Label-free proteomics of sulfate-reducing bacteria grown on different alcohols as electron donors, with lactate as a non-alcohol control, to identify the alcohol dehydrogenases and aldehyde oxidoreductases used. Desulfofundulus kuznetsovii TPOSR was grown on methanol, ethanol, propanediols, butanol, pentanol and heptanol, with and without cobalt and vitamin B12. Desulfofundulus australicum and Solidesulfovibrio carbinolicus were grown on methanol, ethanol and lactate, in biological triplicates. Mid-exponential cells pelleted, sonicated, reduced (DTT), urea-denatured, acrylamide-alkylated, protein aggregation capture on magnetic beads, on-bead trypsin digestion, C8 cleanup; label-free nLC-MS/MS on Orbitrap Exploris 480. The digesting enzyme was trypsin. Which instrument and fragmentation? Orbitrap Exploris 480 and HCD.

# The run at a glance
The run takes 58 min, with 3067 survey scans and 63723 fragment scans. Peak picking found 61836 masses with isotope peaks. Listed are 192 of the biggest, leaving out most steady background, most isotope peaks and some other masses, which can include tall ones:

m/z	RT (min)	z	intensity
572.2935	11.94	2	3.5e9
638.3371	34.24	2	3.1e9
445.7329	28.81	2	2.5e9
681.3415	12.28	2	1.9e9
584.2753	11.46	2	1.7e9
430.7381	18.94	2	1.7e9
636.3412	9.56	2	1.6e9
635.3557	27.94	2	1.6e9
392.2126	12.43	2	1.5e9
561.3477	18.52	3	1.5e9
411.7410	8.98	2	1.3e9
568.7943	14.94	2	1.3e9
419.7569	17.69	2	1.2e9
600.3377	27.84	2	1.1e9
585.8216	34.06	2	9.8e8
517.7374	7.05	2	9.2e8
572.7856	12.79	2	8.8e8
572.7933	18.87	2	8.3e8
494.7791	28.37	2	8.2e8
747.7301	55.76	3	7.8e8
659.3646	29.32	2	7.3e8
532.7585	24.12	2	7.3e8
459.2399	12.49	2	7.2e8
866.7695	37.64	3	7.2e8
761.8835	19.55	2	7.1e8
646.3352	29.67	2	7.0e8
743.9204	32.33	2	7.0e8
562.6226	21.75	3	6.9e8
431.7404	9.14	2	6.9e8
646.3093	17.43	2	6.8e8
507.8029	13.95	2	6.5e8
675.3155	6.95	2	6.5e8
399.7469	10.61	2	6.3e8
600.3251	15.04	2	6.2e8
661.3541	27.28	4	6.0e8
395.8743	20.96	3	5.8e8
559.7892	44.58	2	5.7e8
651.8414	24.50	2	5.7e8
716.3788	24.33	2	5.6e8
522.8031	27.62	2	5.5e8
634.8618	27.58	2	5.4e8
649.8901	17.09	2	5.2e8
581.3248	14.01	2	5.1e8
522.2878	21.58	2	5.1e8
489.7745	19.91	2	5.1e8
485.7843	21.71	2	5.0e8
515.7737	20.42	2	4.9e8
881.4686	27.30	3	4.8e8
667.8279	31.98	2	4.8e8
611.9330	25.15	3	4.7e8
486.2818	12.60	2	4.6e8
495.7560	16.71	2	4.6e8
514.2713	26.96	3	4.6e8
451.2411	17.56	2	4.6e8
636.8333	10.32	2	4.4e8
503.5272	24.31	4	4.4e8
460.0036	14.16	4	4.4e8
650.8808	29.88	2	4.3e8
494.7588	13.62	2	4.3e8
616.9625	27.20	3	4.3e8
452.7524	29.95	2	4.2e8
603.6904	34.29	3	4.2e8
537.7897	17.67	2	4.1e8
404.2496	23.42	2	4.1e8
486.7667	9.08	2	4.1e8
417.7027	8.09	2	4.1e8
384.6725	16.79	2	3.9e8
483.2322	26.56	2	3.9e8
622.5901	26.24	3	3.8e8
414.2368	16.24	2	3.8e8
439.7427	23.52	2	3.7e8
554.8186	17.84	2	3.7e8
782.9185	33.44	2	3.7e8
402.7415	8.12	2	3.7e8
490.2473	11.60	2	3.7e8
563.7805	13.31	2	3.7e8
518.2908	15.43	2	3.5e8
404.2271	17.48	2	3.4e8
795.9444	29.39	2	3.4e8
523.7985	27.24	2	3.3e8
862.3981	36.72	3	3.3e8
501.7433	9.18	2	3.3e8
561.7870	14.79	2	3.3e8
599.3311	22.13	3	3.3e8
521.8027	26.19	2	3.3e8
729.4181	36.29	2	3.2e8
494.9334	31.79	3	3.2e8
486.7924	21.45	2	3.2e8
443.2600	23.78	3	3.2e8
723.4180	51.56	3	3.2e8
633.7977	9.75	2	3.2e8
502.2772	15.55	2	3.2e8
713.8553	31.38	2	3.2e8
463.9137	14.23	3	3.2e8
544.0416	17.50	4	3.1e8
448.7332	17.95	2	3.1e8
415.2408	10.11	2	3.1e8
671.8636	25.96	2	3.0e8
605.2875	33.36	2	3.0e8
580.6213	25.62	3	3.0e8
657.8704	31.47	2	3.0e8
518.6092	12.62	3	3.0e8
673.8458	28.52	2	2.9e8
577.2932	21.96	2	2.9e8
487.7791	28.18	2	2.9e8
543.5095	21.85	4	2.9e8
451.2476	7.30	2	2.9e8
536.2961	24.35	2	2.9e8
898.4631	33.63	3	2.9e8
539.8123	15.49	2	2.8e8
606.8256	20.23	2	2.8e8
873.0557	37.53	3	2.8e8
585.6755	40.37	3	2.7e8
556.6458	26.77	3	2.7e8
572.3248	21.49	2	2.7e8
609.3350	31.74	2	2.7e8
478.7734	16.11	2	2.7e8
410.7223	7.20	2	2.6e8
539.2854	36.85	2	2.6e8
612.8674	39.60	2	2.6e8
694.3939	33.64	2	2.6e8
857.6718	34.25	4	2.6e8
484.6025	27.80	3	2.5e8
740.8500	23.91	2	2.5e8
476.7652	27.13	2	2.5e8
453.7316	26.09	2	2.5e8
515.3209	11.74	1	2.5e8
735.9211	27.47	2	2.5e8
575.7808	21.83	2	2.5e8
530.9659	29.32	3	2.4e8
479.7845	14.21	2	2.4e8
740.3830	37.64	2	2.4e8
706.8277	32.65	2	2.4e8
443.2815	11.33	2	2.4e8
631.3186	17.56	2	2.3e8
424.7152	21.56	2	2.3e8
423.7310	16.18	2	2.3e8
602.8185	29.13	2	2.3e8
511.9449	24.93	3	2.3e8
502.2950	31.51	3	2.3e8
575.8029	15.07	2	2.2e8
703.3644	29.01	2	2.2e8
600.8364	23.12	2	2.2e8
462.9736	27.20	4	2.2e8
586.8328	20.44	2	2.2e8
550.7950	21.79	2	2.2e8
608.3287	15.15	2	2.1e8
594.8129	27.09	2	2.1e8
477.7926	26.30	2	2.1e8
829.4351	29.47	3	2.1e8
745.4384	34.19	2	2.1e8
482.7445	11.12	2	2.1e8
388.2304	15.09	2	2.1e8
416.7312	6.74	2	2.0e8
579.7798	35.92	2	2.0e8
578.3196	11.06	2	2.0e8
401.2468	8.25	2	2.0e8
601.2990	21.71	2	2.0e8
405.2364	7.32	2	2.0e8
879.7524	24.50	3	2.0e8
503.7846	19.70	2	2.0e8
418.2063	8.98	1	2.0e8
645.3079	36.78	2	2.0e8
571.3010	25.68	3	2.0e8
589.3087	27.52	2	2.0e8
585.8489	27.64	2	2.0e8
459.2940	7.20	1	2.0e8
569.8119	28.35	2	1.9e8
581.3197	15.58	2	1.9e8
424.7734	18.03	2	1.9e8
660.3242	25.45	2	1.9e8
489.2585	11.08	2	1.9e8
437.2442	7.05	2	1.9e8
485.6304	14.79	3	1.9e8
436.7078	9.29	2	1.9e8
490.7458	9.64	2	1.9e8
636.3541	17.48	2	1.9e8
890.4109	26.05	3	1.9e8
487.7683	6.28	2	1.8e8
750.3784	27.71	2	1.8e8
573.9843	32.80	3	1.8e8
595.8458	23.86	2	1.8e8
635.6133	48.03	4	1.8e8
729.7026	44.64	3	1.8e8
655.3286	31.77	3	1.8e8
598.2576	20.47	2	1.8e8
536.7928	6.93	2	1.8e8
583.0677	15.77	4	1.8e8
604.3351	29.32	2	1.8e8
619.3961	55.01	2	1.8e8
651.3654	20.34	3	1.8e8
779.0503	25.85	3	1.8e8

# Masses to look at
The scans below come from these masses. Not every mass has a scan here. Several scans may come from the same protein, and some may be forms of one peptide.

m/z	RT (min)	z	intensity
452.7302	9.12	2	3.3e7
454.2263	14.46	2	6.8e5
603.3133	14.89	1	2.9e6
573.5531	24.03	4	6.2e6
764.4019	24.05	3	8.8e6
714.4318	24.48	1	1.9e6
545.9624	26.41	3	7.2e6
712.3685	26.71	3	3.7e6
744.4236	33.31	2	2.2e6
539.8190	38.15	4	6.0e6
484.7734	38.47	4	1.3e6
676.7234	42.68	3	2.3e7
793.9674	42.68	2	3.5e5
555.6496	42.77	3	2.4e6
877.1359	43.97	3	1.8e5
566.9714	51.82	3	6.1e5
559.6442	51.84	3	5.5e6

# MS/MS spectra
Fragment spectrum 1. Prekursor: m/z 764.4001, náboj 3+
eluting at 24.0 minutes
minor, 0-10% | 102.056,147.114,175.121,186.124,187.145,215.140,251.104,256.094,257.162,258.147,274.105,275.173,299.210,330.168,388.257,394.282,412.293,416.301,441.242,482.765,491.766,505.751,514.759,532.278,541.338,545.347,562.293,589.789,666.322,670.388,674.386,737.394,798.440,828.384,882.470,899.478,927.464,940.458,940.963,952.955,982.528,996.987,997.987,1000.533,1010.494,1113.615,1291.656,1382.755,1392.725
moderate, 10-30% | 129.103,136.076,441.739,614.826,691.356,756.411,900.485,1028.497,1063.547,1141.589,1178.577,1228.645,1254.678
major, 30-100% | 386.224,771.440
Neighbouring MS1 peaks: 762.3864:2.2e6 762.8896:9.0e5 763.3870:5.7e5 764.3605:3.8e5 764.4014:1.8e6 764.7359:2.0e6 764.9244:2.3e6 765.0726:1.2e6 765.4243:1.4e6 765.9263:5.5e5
Matched peaks: 175.121 y1 +R, 416.301 y3 +IK, 545.347 y4 +E, 674.386 y5 +E, 771.440 y6 +P, 386.224 y6(2+), 900.485 y7 +E, 1063.547 y8 +Y, 532.278 y8(2+), 1178.577 y9 +D, 589.789 y9(2+), 1291.656 y10 +L, 1392.725 y11 +T, 940.458 y16(2+), 996.987 y17(2+) +I, 299.210 b3 +LGK, 412.293 b4 +I, 541.338 b5 +E, 670.388 b6 +E, 798.440 b8 +GA, 899.478 b9 +T, 1000.533 b10 +T, 1113.615 b11 +L, 1228.645 b12 +D, 614.826 b12(2+), 394.282 b4-H2O, 882.470 b9-NH3, 441.242 b9-H2O(2+), 441.739 b9-NH3(2+), 982.528 b10-H2O, 491.766 b10-H2O(2+), 186.124 internal GK, 187.145 internal TL-CO, 215.140 internal TL, 330.168 internal TLD, 102.056 imm(E), 136.076 imm(Y), 940.963 y16(2+) isotope
Peptide: LGKIEEGATTLDYEPEEIKR
Reliability: 0.99
Protein: Elongation factor G (C3Y92_19550, A0A4P6HPS9, Solidesulfovibrio carbinolicus)
Another precursor seems to contribute: RLDENAEVTLLQK, 2+, precursor 764.92. Ions: 147.114 y1, 275.173 y2, 388.257 y3, 828.384 b7, 1141.589 b10, 1254.678 b11

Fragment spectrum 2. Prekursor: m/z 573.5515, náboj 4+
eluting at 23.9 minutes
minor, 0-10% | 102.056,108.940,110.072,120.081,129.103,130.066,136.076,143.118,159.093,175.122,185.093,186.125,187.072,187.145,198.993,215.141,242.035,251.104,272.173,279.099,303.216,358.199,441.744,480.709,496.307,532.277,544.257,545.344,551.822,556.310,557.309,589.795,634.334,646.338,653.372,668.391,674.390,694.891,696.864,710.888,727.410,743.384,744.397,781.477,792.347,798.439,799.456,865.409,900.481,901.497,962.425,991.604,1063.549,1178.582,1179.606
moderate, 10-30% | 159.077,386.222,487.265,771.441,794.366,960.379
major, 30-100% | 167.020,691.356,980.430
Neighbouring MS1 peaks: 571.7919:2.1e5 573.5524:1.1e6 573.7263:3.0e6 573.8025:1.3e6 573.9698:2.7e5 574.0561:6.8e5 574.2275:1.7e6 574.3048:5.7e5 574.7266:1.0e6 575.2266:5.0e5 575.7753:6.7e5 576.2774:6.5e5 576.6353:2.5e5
Same neutral mass as scan 1, at another charge and at about the same time. The peaks in common include that scan's y5, y6, y6(2+), y7, y8, y8(2+), y9 and y9(2+).
Matched peaks: 175.122 y1 +R, 303.216 y2 +K, 545.344 y4 +EI, 674.390 y5 +E, 771.441 y6 +P, 386.222 y6(2+), 900.481 y7 +E, 1063.549 y8 +Y, 532.277 y8(2+), 1178.582 y9 +D, 589.795 y9(2+), 646.338 y10(2+) +L, 696.864 y11(2+) +T, 727.410 b7, 798.439 b8 +A, 557.309 b11(2+) +TTL, 441.744 y7-H2O(2+), 865.409 b16-NH3(2+), 143.118 a2, 102.056 imm(E), 136.076 imm(Y)
Peptide: LGKIEEGATTLDYEPEEIKR
Reliability: 0.99
Protein: Elongation factor G (C3Y92_19550, A0A4P6HPS9, Solidesulfovibrio carbinolicus)

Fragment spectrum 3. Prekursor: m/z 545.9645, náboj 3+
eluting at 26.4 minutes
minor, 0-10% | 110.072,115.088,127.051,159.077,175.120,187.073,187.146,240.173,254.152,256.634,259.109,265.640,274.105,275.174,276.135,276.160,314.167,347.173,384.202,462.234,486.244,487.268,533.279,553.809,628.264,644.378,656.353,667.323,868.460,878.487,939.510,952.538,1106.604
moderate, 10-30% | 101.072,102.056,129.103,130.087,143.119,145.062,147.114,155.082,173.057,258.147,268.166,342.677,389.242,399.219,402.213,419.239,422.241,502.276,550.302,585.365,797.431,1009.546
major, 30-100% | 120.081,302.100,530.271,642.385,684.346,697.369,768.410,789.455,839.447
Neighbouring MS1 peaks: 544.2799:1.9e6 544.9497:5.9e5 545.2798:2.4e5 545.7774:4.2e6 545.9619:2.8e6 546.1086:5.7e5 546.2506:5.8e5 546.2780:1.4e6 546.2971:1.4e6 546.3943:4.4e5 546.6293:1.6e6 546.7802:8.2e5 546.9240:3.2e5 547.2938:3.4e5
Matched peaks: 147.114 y1 +K, 275.174 y2 +Q, 422.241 y3 +F, 550.302 y4 +Q, 697.369 y5 +F, 768.410 y6 +A, 839.447 y7 +A, 952.538 y8 +L, 1009.546 y9 +G, 1106.604 y10 +P, 553.809 y10(2+), 402.213 b4, 530.271 b5 +Q, 265.640 b5(2+), 314.167 b6(2+) +P, 684.346 b7 +G, 342.677 b7(2+), 797.431 b8 +L, 399.219 b8(2+), 868.460 b9 +A, 939.510 b10 +A, 129.103 y1-H2O, 130.087 y1-NH3, 258.147 y2-NH3, 533.279 y4-NH3, 384.202 b4-H2O, 256.634 b5-H2O(2+), 667.323 b7-NH3, 502.276 a5, 656.353 a7, 127.051 internal GS-H2O, 145.062 internal GS, 155.082 internal PG, 268.166 internal PGL, 276.135 internal FQ, 347.173 internal AFQ, 101.072 imm(Q), 120.081 imm(F)
Peptide: RGSTQPGLAAFQFQK
Reliability: 0.99
Protein: Elongation factor G (C3Y92_19550, A0A4P6HPS9, Solidesulfovibrio carbinolicus)

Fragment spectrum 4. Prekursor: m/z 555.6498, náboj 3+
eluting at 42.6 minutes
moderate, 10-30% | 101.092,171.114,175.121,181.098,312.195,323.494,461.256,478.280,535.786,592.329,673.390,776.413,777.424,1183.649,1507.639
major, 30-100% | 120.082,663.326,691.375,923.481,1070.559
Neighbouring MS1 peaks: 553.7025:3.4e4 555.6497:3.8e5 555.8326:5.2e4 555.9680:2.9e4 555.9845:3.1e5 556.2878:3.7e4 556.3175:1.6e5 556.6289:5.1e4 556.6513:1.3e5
Matched peaks: 175.121 y1 +R, 663.326 y5, 776.413 y6 +I, 923.481 y7 +F, 1070.559 y8 +F, 535.786 y8(2+), 1183.649 y9 +L, 592.329 y9(2+), 691.375 y11(2+) +PT, 461.256 y11(3+), 171.114 b2 +LG, 312.195 internal LPT, 120.082 imm(F)
Peptide: LGLPTLFFINKMDR
Reliability: 0.99
Protein: Elongation factor G (C3Y92_19550, A0A4P6HPS9, Solidesulfovibrio carbinolicus)

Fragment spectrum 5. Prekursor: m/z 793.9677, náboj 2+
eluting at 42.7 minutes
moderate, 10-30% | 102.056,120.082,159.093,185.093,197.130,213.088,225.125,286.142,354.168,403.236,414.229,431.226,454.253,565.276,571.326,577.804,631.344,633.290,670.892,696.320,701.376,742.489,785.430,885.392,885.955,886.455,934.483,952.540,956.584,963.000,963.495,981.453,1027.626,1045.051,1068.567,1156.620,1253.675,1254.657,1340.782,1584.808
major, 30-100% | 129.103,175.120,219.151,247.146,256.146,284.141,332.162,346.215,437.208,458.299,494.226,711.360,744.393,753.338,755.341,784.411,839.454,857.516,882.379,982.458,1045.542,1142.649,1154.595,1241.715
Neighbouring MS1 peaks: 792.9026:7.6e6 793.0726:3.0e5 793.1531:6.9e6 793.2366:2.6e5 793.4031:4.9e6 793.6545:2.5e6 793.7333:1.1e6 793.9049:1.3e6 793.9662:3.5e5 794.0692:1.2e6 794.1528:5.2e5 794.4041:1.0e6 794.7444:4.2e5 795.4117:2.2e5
Matched peaks: 458.299 y4, 742.489 y7 +GVK, 857.516 y8 +D, 956.584 y9 +V, 1027.626 y10 +A, 1142.649 y11 +D, 1241.715 y12 +V, 1340.782 y13 +V, 670.892 y13(2+), 247.146 b2 +VF, 346.215 b3 +V, 631.344 b6 +VDA, 129.103 y1-H2O, 219.151 a2, 286.142 internal VDA, 120.082 imm(F)
Peptide: VFVVDAVDGVKPLTK
Reliability: 0.99
Protein: Elongation factor G (C3Y92_19550, A0A4P6HPS9, Solidesulfovibrio carbinolicus)

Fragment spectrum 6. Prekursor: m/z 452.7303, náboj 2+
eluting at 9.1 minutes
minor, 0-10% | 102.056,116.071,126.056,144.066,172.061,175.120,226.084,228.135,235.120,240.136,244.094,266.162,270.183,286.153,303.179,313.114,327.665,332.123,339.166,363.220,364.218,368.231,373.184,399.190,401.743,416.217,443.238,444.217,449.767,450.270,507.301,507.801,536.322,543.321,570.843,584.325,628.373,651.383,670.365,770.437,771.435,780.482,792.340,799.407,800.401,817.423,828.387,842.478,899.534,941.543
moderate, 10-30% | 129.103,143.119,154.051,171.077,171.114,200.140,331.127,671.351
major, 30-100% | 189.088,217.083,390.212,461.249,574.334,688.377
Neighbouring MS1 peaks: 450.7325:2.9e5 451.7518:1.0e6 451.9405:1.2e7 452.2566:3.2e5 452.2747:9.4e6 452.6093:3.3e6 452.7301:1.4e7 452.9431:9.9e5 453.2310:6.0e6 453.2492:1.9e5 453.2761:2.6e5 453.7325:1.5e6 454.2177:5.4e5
Matched peaks: 175.120 y1 +R, 303.179 y2 +Q, 390.212 y3 +S, 461.249 y4 +A, 574.334 y5 +L, 688.377 y6 +N, 817.423 y7 +E, 217.083 b2 +SE, 331.127 b3 +N, 286.153 y2-NH3, 373.184 y3-NH3, 443.238 y4-H2O, 670.365 y6-H2O, 671.351 y6-NH3, 799.407 y7-H2O, 800.401 y7-NH3, 313.114 b3-H2O, 189.088 a2, 200.140 internal NL-CO, 226.084 internal EN-H2O, 228.135 internal NL, 244.094 internal EN, 102.056 imm(E)
Peptide: SENLASQR
Reliability: 0.99
Protein: Elongation factor G (C3Y92_19550, A0A4P6HPS9, Solidesulfovibrio carbinolicus)

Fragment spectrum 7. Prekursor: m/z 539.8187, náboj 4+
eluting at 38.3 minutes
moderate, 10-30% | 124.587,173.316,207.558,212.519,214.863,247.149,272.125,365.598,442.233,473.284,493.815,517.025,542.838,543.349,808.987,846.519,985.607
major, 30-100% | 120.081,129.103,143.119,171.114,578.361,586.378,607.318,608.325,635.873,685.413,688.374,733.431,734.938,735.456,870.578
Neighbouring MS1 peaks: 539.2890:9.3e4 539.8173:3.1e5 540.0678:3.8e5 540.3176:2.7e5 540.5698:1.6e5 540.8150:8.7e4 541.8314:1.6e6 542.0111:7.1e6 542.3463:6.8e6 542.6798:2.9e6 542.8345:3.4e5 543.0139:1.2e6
Matched peaks: 870.578 y8, 985.607 y9 +D, 542.838 y10(2+) +V, 578.361 y11(2+) +A, 635.873 y12(2+) +D, 685.413 y13(2+) +V, 734.938 y14(2+) +V, 171.114 b2 +AV, 442.233 b5 +DGV, 688.374 b7 +VF, 129.103 y1-H2O, 143.119 a2, 272.125 internal VDG, 120.081 imm(F)
Peptide: AVDGVVFVVDAVDGVKPLTKK
Reliability: 0.90
Protein: Elongation factor G (C3Y92_19550, A0A4P6HPS9, Solidesulfovibrio carbinolicus)

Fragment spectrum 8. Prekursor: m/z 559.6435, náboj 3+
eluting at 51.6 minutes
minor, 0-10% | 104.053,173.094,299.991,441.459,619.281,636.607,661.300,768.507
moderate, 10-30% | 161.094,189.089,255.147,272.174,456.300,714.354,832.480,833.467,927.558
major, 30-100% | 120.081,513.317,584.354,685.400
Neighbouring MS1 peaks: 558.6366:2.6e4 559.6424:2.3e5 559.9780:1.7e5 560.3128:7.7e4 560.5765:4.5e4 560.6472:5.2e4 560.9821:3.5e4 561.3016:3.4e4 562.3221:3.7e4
Matched peaks: 272.174 y2 +PR, 456.300 y4 +AI, 513.317 y5 +G, 584.354 y6 +A, 685.400 y7 +T, 832.480 y8 +F, 189.089 b2 +TS, 619.281 b6, 255.147 y2-NH3, 927.558 y9-H2O, 714.354 b7-H2O, 161.094 a2, 173.094 internal TA, 104.053 imm(M), 120.081 imm(F)
Peptide: TSVAEMLLFTAGAIPR
Reliability: 0.99
Protein: Elongation factor G (C3Y92_19550, A0A4P6HPS9, Solidesulfovibrio carbinolicus)

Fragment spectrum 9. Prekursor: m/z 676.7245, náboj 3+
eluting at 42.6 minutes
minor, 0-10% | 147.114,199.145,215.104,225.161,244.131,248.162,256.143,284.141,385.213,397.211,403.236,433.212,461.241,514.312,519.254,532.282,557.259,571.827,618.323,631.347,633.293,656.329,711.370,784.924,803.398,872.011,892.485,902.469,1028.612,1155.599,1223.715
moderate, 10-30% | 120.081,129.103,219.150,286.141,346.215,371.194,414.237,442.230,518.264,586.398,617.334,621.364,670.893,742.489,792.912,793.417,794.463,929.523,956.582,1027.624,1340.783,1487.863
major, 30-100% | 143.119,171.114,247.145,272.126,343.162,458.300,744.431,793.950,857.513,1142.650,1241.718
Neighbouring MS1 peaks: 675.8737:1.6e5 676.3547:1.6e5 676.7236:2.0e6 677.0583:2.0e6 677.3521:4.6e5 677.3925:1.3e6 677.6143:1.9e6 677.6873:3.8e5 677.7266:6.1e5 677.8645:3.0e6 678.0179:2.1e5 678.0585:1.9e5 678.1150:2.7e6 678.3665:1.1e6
Compared with scan 7, this peptide measures about 128.09 Da lighter. The peaks in common include scan 7's b2 and b5. Moved by the same mass, divided by the ion's charge: scan 7's y8 to 742.489 (y7 here), y9 to 857.513 (y8 here), y11(2+) to 514.312 (y10(2+) here), y12(2+) to 571.827 (y11(2+) here), y13(2+) to 621.364 (y12(2+) here).
Matched peaks: 147.114 y1 +K, 248.162 y2 +T, 458.300 y4 +PL, 586.398 y5 +K, 742.489 y7 +GV, 857.513 y8 +D, 956.582 y9 +V, 1027.624 y10 +A, 514.312 y10(2+), 1142.650 y11 +D, 571.827 y11(2+), 1241.718 y12 +V, 621.364 y12(2+), 1340.783 y13 +V, 670.893 y13(2+), 1487.863 y14 +F, 744.431 y14(2+), 872.011 y17(2+) +GVV, 929.523 y18(2+) +D, 171.114 b2 +AV, 286.141 b3 +D, 343.162 b4 +G, 442.230 b5 +V, 129.103 y1-H2O, 1223.715 y12-H2O, 143.119 a2, 414.237 a5, 199.145 internal VV, 215.104 internal VD, 219.150 internal VF-CO, 247.145 internal VF, 272.126 internal VDG, 346.215 internal VVF, 371.194 internal VDGV, 385.213 internal VVDA, 403.236 internal GVVF, 461.241 internal FVVD, 120.081 imm(F)
Peptide: AVDGVVFVVDAVDGVKPLTK
Reliability: 0.99
Protein: Elongation factor G (C3Y92_19550, A0A4P6HPS9, Solidesulfovibrio carbinolicus)

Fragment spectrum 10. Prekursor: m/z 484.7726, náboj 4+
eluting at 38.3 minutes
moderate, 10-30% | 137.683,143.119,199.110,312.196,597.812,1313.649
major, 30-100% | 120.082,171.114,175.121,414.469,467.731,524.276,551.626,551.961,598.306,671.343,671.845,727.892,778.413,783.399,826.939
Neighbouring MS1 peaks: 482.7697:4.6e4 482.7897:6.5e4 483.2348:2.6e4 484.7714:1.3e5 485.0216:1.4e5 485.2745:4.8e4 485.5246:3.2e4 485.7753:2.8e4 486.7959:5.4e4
Compared with scan 4, this peptide measures about 271.13 Da heavier. The peaks in common include that scan's b2 and y1. Shifted by that mass, divided by the ion's charge: scan 4's y8(2+) to 671.343 (y10(2+) here), y9(2+) to 727.892 (y11(2+) here), y11(2+) to 826.939 (y13(2+) here), y11(3+) to 551.626 (y13(3+) here).
Matched peaks: 175.121 y1 +R, 467.731 y7(2+), 524.276 y8(2+) +I, 597.812 y9(2+) +F, 671.343 y10(2+) +F, 727.892 y11(2+) +L, 778.413 y12(2+) +T, 826.939 y13(2+) +P, 551.626 y13(3+), 171.114 b2 +LG, 143.119 a2, 199.110 internal PT, 312.196 internal LPT, 120.082 imm(F), 551.961 y13(3+) isotope, 671.845 y10(2+) isotope
Peptide: LGLPTLFFINKMDRDR
Reliability: 0.99
Protein: Elongation factor G (C3Y92_19550, A0A4P6HPS9, Solidesulfovibrio carbinolicus)

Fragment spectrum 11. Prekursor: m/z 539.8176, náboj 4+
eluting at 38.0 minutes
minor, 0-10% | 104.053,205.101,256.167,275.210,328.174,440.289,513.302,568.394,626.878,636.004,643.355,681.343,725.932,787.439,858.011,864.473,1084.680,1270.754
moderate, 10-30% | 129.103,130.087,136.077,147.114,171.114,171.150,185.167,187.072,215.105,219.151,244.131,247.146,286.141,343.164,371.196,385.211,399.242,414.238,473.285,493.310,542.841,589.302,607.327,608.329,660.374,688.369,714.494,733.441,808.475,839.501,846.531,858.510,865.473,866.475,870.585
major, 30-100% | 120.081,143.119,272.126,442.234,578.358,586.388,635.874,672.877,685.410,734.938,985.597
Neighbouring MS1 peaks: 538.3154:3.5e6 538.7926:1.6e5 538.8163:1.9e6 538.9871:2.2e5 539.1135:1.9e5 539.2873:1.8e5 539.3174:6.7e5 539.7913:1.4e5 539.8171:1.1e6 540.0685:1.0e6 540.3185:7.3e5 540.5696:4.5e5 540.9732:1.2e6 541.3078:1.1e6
The same precursor as scan 7 and at about the same time. Recurring here: that scan's b7, y8, y9, y10(2+), y11(2+), y12(2+), y13(2+) and y14(2+).
Matched peaks: 147.114 y1 +K, 275.210 y2 +K, 586.388 y5 +PLT, 714.494 y6 +K, 870.585 y8 +GV, 985.597 y9 +D, 493.310 y9(2+), 1084.680 y10 +V, 542.841 y10(2+), 578.358 y11(2+) +A, 1270.754 y12 +D, 635.874 y12(2+), 685.410 y13(2+) +V, 734.938 y14(2+) +V, 808.475 y15(2+) +F, 858.011 y16(2+) +V, 171.114 b2 +AV, 286.141 b3 +D, 343.164 b4 +G, 442.234 b5 +V, 688.369 b7 +VF, 787.439 b8 +V, 129.103 y1-H2O, 130.087 y1-NH3, 568.394 y5-H2O, 626.878 y12-H2O(2+), 725.932 y14-H2O(2+), 143.119 a2, 414.238 a5, 660.374 a7, 187.072 internal DA, 215.105 internal VD, 219.151 internal VF-CO, 247.146 internal VF, 256.167 internal GVV, 272.126 internal VDG, 371.196 internal VDGV, 385.211 internal VVDA, 440.289 internal KPLT, 120.081 imm(F), 858.510 y16(2+) isotope
Peptide: AVDGVVFVVDAVDGVKPLTKK
Reliability: 0.99
Protein: Elongation factor G (C3Y92_19550, A0A4P6HPS9, Solidesulfovibrio carbinolicus)

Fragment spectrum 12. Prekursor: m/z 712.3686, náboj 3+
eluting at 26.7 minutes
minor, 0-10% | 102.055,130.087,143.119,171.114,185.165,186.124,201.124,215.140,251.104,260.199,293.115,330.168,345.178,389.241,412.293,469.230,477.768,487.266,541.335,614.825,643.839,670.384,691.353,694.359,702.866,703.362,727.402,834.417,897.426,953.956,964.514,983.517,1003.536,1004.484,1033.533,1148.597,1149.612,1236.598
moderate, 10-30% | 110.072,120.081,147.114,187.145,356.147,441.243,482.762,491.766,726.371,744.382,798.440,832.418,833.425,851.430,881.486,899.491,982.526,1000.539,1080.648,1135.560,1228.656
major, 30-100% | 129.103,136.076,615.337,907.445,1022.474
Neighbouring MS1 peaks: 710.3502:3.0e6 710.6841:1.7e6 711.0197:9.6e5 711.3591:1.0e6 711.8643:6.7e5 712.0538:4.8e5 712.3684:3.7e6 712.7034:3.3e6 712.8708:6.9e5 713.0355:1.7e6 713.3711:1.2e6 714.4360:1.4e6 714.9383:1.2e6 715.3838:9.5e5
Against scan 2, the neutral mass is about 156.09 Da lighter. Shared peaks include scan 2's b7 and b8. Shifted by that mass: that scan's y4 to 389.241 (y3 here), y6 to 615.337 (y5 here), y7 to 744.382 (y6 here), y8 to 907.445 (y7 here), y9 to 1022.474 (y8 here).
Matched peaks: 147.114 y1 +K, 260.199 y2 +I, 389.241 y3 +E, 615.337 y5 +PE, 744.382 y6 +E, 907.445 y7 +Y, 1022.474 y8 +D, 1135.560 y9 +L, 1236.598 y10 +T, 171.114 b2 +LG, 412.293 b4 +KI, 541.335 b5 +E, 670.384 b6 +E, 727.402 b7 +G, 798.440 b8 +A, 899.491 b9 +T, 1000.539 b10 +T, 1228.656 b12 +LD, 614.825 b12(2+), 129.103 y1-H2O, 130.087 y1-NH3, 726.371 y6-H2O, 881.486 b9-H2O, 441.243 b9-H2O(2+), 982.526 b10-H2O, 983.517 b10-NH3, 491.766 b10-H2O(2+), 143.119 a2, 186.124 internal GK, 187.145 internal TL-CO, 215.140 internal TL, 293.115 internal YE, 330.168 internal TLD, 356.147 internal EPE, 469.230 internal PEEI, 102.055 imm(E), 136.076 imm(Y)
Peptide: LGKIEEGATTLDYEPEEIK
Reliability: 0.99
Protein: Elongation factor G (C3Y92_19550, A0A4P6HPS9, Solidesulfovibrio carbinolicus)

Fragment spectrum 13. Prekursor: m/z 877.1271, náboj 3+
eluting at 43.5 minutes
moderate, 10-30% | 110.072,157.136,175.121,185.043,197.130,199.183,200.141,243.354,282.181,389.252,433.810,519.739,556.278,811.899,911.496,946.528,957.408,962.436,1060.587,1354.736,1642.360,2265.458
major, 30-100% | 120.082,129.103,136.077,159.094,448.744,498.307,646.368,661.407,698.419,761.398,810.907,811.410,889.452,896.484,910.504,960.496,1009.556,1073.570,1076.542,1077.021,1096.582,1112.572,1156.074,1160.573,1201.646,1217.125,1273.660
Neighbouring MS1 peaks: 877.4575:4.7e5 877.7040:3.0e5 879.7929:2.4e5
Matched peaks: 175.121 y1 +R, 661.407 y5, 946.528 y8 +GDL, 1060.587 y9 +N, 810.907 y15(2+), 136.077 b2(2+) +NR, 896.484 b7, 448.744 b7(2+), 1009.556 b8 +I, 110.072 imm(H), 120.082 imm(F), 811.410 y15(2+) isotope
Peptide: NRHFLLDIPGDGSFNGDLPYLLR
Reliability: 0.90
Protein: Elongation factor G (C3Y92_19550, A0A4P6HPS9, Solidesulfovibrio carbinolicus)
Another precursor seems to contribute: RLLDSIPDWVSPGSNRNEDPALIAQDWATIR, 4+, precursor 877.20. Ions: 389.252 y3, 498.307 b4, 646.368 y5, 698.419 b6, 761.398 y6, 889.452 y7, 910.504 b8, 960.496 y8, 1096.582 b9

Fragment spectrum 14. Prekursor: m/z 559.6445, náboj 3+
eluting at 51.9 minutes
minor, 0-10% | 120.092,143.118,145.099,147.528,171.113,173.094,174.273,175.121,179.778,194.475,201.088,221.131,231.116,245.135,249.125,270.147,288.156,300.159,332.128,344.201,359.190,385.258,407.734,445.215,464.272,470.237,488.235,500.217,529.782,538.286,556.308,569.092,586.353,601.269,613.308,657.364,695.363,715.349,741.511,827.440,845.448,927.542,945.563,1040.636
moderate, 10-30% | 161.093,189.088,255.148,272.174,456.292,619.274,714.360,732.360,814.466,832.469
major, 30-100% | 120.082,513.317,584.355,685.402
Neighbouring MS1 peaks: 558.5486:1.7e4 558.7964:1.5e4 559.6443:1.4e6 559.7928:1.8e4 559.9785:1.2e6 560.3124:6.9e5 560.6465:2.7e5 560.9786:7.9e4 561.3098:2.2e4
The same precursor as scan 8 and at about the same time. Recurring here: scan 8's b2, b6, y2, y4, y5, y6, y7 and y8.
Matched peaks: 175.121 y1 +R, 272.174 y2 +P, 385.258 y3 +I, 456.292 y4 +A, 513.317 y5 +G, 584.355 y6 +A, 685.402 y7 +T, 832.469 y8 +F, 945.563 y9 +L, 189.088 b2 +TS, 288.156 b3 +V, 359.190 b4 +A, 488.235 b5 +E, 619.274 b6 +M, 732.360 b7 +L, 845.448 b8 +L, 255.148 y2-NH3, 814.466 y8-H2O, 407.734 y8-H2O(2+), 927.542 y9-H2O, 464.272 y9-H2O(2+), 1040.636 y10-H2O, 270.147 b3-H2O, 601.269 b6-H2O, 714.360 b7-H2O, 827.440 b8-H2O, 161.093 a2, 143.118 internal VA-CO, 145.099 internal TA-CO, 171.113 internal VA, 173.094 internal TA, 201.088 internal AE, 221.131 internal FT-CO, 231.116 internal FT-H2O, 245.135 internal ML, 249.125 internal FT, 300.159 internal VAE, 332.128 internal AEM, 445.215 internal AEML, 120.082 imm(F)
Peptide: TSVAEMLLFTAGAIPR
Reliability: 0.99
Protein: Elongation factor G (C3Y92_19550, A0A4P6HPS9, Solidesulfovibrio carbinolicus)

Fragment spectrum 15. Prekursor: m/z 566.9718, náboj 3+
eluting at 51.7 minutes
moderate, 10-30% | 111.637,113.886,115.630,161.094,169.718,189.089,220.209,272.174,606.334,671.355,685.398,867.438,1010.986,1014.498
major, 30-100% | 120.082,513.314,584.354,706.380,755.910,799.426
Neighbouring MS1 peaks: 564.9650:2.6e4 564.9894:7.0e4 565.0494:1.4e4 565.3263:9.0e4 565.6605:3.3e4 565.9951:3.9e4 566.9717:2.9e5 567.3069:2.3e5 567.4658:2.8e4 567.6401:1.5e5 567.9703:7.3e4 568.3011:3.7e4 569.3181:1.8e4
Relative to scan 14, the neutral mass is about 21.98 Da heavier. The peaks in common include that scan's b2, y2, y5, y6 and y7. Shifted by that mass: scan 14's b8 to 867.438.
Matched peaks: 272.174 y2 +PR, 513.314 y5 +GAI, 584.354 y6 +A, 685.398 y7 +T, 706.380 y13(2+), 755.910 y14(2+) +V, 799.426 y15(2+) +S, 189.089 b2 +TS, 867.438 b8, 1014.498 b9 +F, 161.094 a2, 120.082 imm(F)
Peptide: TSVAEMLLFTAGAIPR plus a sodium ion in place of a proton (+21.982 Da), site not determined
Reliability: 0.90
Protein: Elongation factor G (C3Y92_19550, A0A4P6HPS9, Solidesulfovibrio carbinolicus)

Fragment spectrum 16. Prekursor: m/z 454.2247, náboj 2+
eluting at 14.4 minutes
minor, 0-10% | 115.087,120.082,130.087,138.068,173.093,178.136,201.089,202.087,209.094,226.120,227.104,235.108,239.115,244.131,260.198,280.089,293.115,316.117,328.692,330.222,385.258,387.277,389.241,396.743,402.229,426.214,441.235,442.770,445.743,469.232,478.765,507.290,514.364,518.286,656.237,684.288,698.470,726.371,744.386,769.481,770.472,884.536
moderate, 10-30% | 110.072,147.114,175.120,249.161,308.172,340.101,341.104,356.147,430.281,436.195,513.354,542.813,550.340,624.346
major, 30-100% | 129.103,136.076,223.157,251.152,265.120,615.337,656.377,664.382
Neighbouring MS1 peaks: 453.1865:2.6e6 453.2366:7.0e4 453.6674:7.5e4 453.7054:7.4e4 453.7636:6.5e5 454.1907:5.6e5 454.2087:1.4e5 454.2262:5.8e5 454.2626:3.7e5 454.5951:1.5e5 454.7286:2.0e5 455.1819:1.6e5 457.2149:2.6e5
Compared with scan 12, this peptide measures about 1227.65 Da lighter. The peaks in common include that scan's y1, y2, y3, y5 and y6.
Matched peaks: 147.114 y1 +K, 260.198 y2 +I, 389.241 y3 +E, 518.286 y4 +E, 615.337 y5 +P, 308.172 y5(2+), 744.386 y6 +E, 293.115 b2 +YE, 129.103 y1-H2O, 130.087 y1-NH3, 726.371 y6-H2O, 265.120 a2, 356.147 internal EPE, 469.232 internal PEEI, 136.076 imm(Y)
Peptide: YEPEEIK
Reliability: 0.99
Protein: Elongation factor G (C3Y92_19550, A0A4P6HPS9, Solidesulfovibrio carbinolicus)

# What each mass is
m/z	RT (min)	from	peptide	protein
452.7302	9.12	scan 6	SENLASQR	Elongation factor G (A0A4P6HPS9)
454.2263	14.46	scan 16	YEPEEIK	Elongation factor G (A0A4P6HPS9)
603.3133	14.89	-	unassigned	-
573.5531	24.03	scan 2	LGKIEEGATTLDYEPEEIKR	Elongation factor G (A0A4P6HPS9)
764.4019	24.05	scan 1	LGKIEEGATTLDYEPEEIKR	Elongation factor G (A0A4P6HPS9)
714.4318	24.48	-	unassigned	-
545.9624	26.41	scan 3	RGSTQPGLAAFQFQK	Elongation factor G (A0A4P6HPS9)
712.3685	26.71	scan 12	LGKIEEGATTLDYEPEEIK	Elongation factor G (A0A4P6HPS9)
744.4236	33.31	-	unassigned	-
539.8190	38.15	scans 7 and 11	AVDGVVFVVDAVDGVKPLTKK	Elongation factor G (A0A4P6HPS9)
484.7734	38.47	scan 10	LGLPTLFFINKMDRDR	Elongation factor G (A0A4P6HPS9)
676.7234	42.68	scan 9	AVDGVVFVVDAVDGVKPLTK	Elongation factor G (A0A4P6HPS9)
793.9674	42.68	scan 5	VFVVDAVDGVKPLTK	Elongation factor G (A0A4P6HPS9)
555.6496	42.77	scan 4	LGLPTLFFINKMDR	Elongation factor G (A0A4P6HPS9)
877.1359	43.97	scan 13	NRHFLLDIPGDGSFNGDLPYLLR	Elongation factor G (A0A4P6HPS9)
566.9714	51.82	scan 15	TSVAEMLLFTAGAIPR with a sodium ion in place of a proton (+21.982 Da); the site is not settled	Elongation factor G (A0A4P6HPS9)
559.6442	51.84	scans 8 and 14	TSVAEMLLFTAGAIPR	Elongation factor G (A0A4P6HPS9)

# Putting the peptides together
- Scans 1, 2, 3, 4, 5, 6, 7, 8, 9, 10, 11, 12, 13, 14, 15 and 16: 12 peptides of Elongation factor G (C3Y92_19550, A0A4P6HPS9, Solidesulfovibrio carbinolicus). These scans cover residues 2-9, 22-116 and 124-139 of its 689 residues.